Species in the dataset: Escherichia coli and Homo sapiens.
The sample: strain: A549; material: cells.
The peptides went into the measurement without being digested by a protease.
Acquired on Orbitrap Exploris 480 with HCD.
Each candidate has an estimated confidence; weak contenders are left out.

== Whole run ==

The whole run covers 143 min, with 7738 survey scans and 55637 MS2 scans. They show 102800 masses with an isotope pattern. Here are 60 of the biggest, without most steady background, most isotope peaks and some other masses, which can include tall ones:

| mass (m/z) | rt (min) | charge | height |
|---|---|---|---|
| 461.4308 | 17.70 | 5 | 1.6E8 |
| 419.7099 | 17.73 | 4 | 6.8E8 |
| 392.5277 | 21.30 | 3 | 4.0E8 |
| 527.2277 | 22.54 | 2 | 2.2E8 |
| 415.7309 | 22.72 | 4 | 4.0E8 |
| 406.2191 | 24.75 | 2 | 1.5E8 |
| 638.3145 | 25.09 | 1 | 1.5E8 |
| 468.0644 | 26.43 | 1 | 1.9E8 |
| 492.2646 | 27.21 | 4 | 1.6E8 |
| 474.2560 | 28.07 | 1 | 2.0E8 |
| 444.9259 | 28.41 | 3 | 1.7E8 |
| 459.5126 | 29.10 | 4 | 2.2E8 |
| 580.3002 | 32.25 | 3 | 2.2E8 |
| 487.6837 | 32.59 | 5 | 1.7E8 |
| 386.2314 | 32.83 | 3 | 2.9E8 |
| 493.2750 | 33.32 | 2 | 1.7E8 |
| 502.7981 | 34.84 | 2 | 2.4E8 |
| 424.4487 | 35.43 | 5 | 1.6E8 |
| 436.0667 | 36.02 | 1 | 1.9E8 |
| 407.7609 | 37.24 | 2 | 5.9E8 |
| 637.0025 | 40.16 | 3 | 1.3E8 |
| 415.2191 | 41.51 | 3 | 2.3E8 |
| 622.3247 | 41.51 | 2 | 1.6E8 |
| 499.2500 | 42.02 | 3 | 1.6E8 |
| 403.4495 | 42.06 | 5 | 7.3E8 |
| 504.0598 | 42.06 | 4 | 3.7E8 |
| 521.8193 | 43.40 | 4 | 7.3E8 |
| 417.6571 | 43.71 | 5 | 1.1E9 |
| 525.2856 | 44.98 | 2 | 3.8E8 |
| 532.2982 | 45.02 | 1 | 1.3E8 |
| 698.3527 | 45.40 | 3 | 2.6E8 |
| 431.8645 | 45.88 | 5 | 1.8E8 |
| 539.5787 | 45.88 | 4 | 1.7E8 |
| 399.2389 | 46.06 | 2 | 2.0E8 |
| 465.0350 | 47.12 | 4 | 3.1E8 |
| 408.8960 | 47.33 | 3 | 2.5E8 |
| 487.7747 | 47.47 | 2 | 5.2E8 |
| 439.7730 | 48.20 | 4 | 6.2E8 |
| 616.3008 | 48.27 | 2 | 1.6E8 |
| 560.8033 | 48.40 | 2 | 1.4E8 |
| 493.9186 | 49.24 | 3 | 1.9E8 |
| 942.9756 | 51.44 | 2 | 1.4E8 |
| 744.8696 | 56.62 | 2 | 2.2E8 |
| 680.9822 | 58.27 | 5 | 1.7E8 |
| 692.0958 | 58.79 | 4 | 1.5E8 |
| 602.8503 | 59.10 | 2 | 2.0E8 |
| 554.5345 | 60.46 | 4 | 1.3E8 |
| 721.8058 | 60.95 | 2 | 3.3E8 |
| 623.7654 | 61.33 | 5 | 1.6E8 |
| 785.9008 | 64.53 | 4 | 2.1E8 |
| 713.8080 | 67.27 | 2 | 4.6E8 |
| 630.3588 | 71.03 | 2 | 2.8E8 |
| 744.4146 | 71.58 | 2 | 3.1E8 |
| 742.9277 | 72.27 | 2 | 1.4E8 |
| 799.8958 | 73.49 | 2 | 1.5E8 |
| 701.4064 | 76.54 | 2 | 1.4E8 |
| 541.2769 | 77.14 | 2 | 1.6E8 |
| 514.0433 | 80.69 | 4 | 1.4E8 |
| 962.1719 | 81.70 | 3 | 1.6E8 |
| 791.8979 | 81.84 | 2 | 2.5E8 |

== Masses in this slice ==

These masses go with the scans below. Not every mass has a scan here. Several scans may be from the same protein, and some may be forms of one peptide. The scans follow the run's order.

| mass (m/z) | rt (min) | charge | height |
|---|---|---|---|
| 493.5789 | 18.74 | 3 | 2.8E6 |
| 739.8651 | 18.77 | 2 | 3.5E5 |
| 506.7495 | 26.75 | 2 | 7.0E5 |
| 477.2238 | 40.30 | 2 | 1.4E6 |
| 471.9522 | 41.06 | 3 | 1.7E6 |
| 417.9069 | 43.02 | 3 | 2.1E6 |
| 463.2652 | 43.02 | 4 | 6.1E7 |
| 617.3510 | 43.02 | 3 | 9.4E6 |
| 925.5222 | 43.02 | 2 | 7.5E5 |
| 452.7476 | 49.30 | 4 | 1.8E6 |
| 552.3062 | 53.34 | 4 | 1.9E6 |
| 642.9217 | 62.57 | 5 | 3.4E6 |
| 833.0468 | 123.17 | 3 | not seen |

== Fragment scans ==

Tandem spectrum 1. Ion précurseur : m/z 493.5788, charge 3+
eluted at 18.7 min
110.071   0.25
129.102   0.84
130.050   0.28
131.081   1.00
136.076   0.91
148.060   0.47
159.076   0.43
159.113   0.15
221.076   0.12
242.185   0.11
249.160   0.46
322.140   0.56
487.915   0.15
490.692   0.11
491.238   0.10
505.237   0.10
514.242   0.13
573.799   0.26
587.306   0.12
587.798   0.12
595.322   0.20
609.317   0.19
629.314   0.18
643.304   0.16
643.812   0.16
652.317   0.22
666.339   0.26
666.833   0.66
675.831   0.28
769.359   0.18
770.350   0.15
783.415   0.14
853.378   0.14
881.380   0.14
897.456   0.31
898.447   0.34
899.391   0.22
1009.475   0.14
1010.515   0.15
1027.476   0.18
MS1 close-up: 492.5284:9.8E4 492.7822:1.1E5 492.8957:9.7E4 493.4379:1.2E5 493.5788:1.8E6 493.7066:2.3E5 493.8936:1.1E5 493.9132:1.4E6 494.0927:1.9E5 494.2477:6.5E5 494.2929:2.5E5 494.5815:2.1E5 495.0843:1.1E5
Match: SAYIKNSRPEANE, 90%
Fragment assignments: 148.060 = y1, 159.076 = b2, 322.140 = b3, 573.799 = b10^2+, 609.317 = b11^2+, 666.339 = b12^2+, 130.050 = y1-H2O, 899.391 = y8-NH3, 1027.476 = y9-NH3, 514.242 = y9-NH3^2+, 652.317 = y11-NH3^2+, 131.081 = a2, 242.185 = int IK, 136.076 = imm Y

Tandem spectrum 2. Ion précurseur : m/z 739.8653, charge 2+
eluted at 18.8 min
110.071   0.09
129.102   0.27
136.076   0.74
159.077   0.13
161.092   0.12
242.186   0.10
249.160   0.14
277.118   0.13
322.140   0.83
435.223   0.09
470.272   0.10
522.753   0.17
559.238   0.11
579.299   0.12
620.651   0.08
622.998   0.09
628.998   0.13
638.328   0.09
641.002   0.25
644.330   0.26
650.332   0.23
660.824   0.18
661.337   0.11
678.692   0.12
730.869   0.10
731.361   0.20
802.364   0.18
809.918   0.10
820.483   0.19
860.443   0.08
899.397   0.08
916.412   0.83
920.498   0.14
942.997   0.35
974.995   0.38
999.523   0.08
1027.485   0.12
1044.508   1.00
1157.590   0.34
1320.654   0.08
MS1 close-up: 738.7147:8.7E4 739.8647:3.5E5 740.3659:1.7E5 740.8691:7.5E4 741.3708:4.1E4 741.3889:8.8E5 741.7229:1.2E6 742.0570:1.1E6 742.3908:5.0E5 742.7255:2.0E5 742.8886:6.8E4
Match: SAYIKNSRPEANE, 99%
Fragment assignments: 559.238 = y5, 802.364 = y7, 916.412 = y8, 1044.508 = y9, 522.753 = y9^2+, 1157.590 = y10, 579.299 = y10^2+, 1320.654 = y11, 660.824 = y11^2+, 159.077 = b2, 322.140 = b3, 435.223 = b4, 920.498 = b8, 1027.485 = y9-NH3, 242.186 = int IK, 136.076 = imm Y

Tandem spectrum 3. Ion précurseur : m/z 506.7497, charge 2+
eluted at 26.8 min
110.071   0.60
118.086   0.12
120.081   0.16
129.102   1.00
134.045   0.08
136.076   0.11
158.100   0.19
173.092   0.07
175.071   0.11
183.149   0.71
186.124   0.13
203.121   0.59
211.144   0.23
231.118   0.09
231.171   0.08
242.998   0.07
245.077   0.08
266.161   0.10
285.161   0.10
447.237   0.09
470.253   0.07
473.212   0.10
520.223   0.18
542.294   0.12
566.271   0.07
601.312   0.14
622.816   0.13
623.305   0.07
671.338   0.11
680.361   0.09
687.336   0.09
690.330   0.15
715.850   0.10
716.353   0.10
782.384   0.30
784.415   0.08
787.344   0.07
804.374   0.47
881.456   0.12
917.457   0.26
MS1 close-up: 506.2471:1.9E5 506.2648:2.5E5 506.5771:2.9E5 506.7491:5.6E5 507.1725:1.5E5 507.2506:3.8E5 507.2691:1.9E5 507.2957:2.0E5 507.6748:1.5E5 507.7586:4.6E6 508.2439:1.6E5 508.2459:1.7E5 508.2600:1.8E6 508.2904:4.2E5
Match: MVSTFHKY, 80%
Fragment assignments: 447.237 = y3, 782.384 = y6, 881.456 = y7, 231.118 = b2, 566.271 = b5, 203.121 = a2, 110.071 = imm H, 120.081 = imm F, 136.076 = imm Y

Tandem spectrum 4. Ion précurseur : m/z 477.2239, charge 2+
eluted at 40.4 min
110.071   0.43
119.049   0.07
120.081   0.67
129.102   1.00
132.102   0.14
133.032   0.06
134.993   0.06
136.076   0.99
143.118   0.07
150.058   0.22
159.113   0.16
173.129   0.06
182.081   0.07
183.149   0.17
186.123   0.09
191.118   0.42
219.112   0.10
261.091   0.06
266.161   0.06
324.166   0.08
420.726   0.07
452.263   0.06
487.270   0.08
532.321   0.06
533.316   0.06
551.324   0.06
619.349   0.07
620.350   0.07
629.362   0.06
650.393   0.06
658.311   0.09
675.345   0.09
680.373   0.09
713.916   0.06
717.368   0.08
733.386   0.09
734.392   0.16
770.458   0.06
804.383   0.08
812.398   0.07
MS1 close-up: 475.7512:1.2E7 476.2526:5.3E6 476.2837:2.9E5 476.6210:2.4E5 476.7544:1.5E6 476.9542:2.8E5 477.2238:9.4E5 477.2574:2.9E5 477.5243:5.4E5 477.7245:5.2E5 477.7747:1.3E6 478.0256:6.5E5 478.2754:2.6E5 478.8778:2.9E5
Match: KFLDGNEM, 90%
Fragment assignments: 150.058 = y1, 675.345 = b6, 804.383 = b7, 261.091 = y2-H2O, 658.311 = b6-NH3, 120.081 = imm F

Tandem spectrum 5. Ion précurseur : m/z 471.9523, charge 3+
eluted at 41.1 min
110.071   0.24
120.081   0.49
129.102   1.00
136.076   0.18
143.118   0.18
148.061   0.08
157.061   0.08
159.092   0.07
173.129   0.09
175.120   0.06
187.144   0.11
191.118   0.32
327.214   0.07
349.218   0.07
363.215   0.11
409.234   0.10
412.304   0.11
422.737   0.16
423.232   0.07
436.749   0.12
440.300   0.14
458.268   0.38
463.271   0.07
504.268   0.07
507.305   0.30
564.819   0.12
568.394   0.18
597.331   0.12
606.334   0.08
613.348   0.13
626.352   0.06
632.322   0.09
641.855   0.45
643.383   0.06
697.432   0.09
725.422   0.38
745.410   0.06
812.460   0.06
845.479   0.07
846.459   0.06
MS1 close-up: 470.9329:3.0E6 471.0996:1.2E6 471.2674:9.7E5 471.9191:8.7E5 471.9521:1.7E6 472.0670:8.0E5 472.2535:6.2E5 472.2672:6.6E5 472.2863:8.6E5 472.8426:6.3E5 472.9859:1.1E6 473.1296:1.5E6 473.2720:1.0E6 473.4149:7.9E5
Match: RGLLKTLQKLDE, 90%
Fragment assignments: 148.061 = y1, 504.268 = y4, 632.322 = y5, 745.410 = y6, 846.459 = y7, 363.215 = y9^3+, 327.214 = b3, 440.300 = b4, 568.394 = b5, 412.304 = a4

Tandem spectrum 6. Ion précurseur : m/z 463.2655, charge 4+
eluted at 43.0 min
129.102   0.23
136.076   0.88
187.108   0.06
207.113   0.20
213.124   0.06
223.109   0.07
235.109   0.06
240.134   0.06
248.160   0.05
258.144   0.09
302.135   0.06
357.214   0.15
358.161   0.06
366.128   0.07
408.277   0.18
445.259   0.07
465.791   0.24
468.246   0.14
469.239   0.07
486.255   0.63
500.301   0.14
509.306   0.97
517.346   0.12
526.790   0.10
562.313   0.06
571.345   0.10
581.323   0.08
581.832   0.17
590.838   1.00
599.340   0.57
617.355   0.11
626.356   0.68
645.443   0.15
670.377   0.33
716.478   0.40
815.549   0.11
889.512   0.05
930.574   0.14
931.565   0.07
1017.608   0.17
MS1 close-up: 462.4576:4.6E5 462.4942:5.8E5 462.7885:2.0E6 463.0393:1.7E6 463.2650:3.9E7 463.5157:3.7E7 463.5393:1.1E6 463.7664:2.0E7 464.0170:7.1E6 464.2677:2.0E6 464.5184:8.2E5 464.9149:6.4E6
Match: KEVEIAYSDVAKRLTK, 99%
Fragment assignments: 248.160 = y2, 517.346 = y4, 645.443 = y5, 716.478 = y6, 815.549 = y7, 408.277 = y7^2+, 930.574 = y8, 465.791 = y8^2+, 1017.608 = y9, 509.306 = y9^2+, 590.838 = y10^2+, 626.356 = y11^2+, 258.144 = b2, 357.214 = b3, 486.255 = b4, 599.340 = b5, 670.377 = b6, 129.102 = y1-H2O, 500.301 = y9-H2O^2+, 581.832 = y10-H2O^2+, 617.355 = y11-H2O^2+, 240.134 = b2-H2O, 468.246 = b4-H2O, 571.345 = a5, 207.113 = int AY-CO, 235.109 = int AY, 302.135 = int SDV, 358.161 = int EVE, 366.128 = int YSD, 136.076 = imm Y

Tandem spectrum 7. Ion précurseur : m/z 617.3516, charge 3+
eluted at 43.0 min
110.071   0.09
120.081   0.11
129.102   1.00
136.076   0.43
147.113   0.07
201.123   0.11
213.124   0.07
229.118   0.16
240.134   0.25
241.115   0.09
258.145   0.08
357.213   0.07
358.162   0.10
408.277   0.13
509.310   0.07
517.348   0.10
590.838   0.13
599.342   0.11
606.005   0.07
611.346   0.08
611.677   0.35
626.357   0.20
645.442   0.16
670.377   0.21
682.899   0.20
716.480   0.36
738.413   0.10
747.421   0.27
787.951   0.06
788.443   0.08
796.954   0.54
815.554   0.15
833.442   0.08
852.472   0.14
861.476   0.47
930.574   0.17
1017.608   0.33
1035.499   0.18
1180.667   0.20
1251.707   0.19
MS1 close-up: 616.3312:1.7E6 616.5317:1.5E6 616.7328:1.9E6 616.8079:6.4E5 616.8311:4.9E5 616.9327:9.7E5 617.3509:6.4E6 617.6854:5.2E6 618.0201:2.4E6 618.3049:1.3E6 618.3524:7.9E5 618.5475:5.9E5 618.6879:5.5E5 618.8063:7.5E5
Same neutral mass as scan 6, at another charge and at about the same time. Recurring here: scan 6's y6, y7, y7^2+, y8, y9, y9^2+, y10^2+ and y11^2+.
Match: KEVEIAYSDVAKRLTK, 99%
Fragment assignments: 147.113 = y1, 517.348 = y4, 645.442 = y5, 716.480 = y6, 815.554 = y7, 408.277 = y7^2+, 930.574 = y8, 1017.608 = y9, 509.310 = y9^2+, 1180.667 = y10, 590.838 = y10^2+, 1251.707 = y11, 626.357 = y11^2+, 682.899 = y12^2+, 747.421 = y13^2+, 796.954 = y14^2+, 861.476 = y15^2+, 258.145 = b2, 357.213 = b3, 599.342 = b5, 670.377 = b6, 833.442 = b7, 1035.499 = b9, 852.472 = b15^2+, 129.102 = y1-H2O, 738.413 = y13-H2O^2+, 787.951 = y14-H2O^2+, 788.443 = y14-NH3^2+, 240.134 = b2-H2O, 241.115 = b2-NH3, 611.346 = precursor-H2O^3+, 611.677 = precursor-NH3^3+, 201.123 = int EV-CO, 229.118 = int EV, 358.162 = int EVE, 136.076 = imm Y

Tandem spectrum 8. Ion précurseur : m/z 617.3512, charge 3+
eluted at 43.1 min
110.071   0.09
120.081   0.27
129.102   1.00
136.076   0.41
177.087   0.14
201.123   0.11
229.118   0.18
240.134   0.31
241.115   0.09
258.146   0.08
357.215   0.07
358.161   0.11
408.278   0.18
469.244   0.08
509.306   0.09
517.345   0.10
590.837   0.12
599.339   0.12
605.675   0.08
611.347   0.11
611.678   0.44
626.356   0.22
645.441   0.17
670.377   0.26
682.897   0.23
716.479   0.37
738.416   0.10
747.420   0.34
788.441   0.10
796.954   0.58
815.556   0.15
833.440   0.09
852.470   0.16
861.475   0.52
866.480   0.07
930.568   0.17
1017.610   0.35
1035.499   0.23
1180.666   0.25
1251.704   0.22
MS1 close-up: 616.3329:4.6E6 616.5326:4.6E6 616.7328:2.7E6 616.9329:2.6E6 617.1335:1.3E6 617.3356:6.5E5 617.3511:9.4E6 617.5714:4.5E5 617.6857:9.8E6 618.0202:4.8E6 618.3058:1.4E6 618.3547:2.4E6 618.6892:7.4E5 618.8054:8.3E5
Same neutral mass as scan 6, in a different charge state and at about the same time. Recurring here: scan 6's y5, y6, y7^2+, y8, y9, y9^2+, y10^2+ and y11^2+.
Match: KEVEIAYSDVAKRLTK, 99%
Fragment assignments: 517.345 = y4, 645.441 = y5, 716.479 = y6, 408.278 = y7^2+, 930.568 = y8, 1017.610 = y9, 509.306 = y9^2+, 1180.666 = y10, 590.837 = y10^2+, 1251.704 = y11, 626.356 = y11^2+, 682.897 = y12^2+, 747.420 = y13^2+, 796.954 = y14^2+, 861.475 = y15^2+, 258.146 = b2, 357.215 = b3, 599.339 = b5, 670.377 = b6, 833.440 = b7, 1035.499 = b9, 852.470 = b15^2+, 129.102 = y1-H2O, 738.416 = y13-H2O^2+, 788.441 = y14-NH3^2+, 240.134 = b2-H2O, 241.115 = b2-NH3, 611.347 = precursor-H2O^3+, 611.678 = precursor-NH3^3+, 201.123 = int EV-CO, 229.118 = int EV, 358.161 = int EVE, 136.076 = imm Y

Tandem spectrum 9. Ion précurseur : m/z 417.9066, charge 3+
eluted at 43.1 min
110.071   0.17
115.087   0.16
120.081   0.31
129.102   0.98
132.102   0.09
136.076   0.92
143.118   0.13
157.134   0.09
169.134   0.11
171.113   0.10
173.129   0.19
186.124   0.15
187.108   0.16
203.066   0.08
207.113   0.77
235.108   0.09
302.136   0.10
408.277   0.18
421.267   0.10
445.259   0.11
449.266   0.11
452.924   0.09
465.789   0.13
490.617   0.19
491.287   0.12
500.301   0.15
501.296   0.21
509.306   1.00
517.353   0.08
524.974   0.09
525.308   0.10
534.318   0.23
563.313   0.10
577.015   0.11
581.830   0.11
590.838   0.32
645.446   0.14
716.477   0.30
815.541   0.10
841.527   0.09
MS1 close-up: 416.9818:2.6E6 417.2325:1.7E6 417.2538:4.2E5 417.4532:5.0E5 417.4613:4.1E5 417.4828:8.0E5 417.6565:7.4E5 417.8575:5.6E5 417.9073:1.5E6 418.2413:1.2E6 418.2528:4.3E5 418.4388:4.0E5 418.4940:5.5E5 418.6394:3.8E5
Against scan 8, the neutral mass is about 598.33 Da lighter. The peaks in common include scan 8's y5, y6, y7^2+, y9^2+ and y10^2+. Moved by the same mass: that scan's b7 to 235.108 (b2 here).
Match: AYSDVAKRLTK, 99%
Fragment assignments: 645.446 = y5, 716.477 = y6, 815.541 = y7, 408.277 = y7^2+, 465.789 = y8^2+, 509.306 = y9^2+, 590.838 = y10^2+, 235.108 = b2, 129.102 = y1-H2O, 500.301 = y9-H2O^2+, 581.830 = y10-H2O^2+, 207.113 = a2, 143.118 = int VA-CO, 171.113 = int VA, 203.066 = int SD, 302.136 = int SDV, 136.076 = imm Y

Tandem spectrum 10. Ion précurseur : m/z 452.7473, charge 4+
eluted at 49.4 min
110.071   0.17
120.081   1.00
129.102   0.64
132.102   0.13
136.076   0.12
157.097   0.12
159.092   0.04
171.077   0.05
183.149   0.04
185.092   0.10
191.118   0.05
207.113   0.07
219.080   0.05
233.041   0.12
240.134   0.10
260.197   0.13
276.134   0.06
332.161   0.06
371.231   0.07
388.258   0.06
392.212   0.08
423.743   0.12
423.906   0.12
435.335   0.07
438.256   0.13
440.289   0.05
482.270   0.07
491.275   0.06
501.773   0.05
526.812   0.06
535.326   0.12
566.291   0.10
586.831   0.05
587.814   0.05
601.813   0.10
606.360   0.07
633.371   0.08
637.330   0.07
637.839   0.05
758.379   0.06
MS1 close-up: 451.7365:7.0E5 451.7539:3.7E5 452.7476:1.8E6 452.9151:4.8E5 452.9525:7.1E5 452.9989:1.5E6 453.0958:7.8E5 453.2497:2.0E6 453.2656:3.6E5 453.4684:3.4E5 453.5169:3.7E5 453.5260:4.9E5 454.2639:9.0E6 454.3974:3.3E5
Match: PSFLGKRTDEAAFQKL, 99%
Fragment assignments: 132.102 = y1, 260.197 = y2, 388.258 = y3, 535.326 = y4, 606.360 = y5, 185.092 = b2, 332.161 = b3, 501.773 = b9^2+, 566.291 = b10^2+, 601.813 = b11^2+, 637.330 = b12^2+, 371.231 = y3-NH3, 157.097 = a2, 276.134 = int FQ, 120.081 = imm F

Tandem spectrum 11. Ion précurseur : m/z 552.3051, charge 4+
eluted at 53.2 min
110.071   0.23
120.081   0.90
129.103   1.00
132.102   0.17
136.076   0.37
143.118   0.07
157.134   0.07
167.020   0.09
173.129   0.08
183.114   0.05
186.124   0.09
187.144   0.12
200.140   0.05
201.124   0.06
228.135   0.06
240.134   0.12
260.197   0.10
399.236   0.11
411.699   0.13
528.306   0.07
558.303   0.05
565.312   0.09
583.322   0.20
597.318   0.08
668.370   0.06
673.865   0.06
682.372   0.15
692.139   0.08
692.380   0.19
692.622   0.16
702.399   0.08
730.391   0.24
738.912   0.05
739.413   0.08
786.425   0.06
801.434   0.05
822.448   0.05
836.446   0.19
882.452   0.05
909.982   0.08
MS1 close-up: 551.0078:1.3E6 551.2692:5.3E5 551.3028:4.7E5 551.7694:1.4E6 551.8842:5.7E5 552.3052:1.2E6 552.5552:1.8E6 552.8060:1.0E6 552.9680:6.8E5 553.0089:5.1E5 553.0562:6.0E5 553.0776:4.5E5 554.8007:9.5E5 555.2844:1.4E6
Compared with scan 10, the neutral mass is about 398.23 Da heavier. Recurring here: scan 10's y1 and y2. Shifted by that mass, divided by the ion's charge: that scan's b2 to 583.322 (b5 here), b3 to 730.391 (b6 here), b12^2+ to 836.446 (b15^2+ here).
Match: RELPSFLGKRTDEAAFQKL, 90%
Fragment assignments: 132.102 = y1, 260.197 = y2, 682.372 = y12^2+, 738.912 = y13^2+, 399.236 = b3, 583.322 = b5, 730.391 = b6, 836.446 = b15^2+, 909.982 = b16^2+, 692.380 = b18^3+, 240.134 = b4-NH3^2+, 565.312 = b5-H2O, 702.399 = a6, 186.124 = int GK, 120.081 = imm F, 739.413 = y13^2+ M+1

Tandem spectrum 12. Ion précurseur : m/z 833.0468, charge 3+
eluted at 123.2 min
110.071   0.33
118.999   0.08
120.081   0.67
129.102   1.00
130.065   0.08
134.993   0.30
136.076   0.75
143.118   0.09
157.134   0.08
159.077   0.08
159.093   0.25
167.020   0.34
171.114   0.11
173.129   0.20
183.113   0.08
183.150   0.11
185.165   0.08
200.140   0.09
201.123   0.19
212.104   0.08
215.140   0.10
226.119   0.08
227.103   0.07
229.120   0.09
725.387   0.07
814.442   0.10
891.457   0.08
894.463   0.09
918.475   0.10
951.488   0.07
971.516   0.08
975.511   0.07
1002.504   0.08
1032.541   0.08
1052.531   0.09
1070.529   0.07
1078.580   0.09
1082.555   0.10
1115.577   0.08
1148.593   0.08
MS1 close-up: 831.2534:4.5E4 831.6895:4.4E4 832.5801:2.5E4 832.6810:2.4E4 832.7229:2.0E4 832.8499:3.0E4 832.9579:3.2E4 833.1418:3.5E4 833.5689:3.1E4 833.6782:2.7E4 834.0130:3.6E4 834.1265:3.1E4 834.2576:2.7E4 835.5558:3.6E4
Match: not identified

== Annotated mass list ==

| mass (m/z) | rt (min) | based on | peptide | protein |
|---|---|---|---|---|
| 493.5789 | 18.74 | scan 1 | SAYIKNSRPEANE | CLIC4 |
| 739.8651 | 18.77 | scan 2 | SAYIKNSRPEANE | CLIC4 |
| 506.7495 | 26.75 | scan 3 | MVSTFHKY (uncertain) | S100A4, if the peptide is right |
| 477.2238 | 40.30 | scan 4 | KFLDGNEM | CLIC4 |
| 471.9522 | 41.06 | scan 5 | RGLLKTLQKLDE | CLIC4 |
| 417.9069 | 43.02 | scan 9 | AYSDVAKRLTK | CLIC4 |
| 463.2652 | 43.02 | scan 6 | KEVEIAYSDVAKRLTK | CLIC4 |
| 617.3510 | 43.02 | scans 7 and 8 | KEVEIAYSDVAKRLTK | CLIC4 |
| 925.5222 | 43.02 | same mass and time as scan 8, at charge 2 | KEVEIAYSDVAKRLTK | CLIC4 |
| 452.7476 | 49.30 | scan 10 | PSFLGKRTDEAAFQKL | S100A4 |
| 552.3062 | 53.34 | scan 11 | RELPSFLGKRTDEAAFQKL | S100A4 |
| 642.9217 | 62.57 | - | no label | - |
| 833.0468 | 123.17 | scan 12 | no label | - |

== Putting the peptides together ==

- Scans 1, 2, 4, 5, 6, 7, 8 and 9: 5 peptides of Chloride intracellular channel protein 4 (CLIC4, Q9Y696). These scans cover residues 126-138, 142-153, 177-184 and 238-253 of its 253 residues.
- Scans 10 and 11: 2 peptides of Protein S100-A4 (S100A4, P26447). These scans cover residues 40-58 of its 101 residues. Scan 3 may belong here too.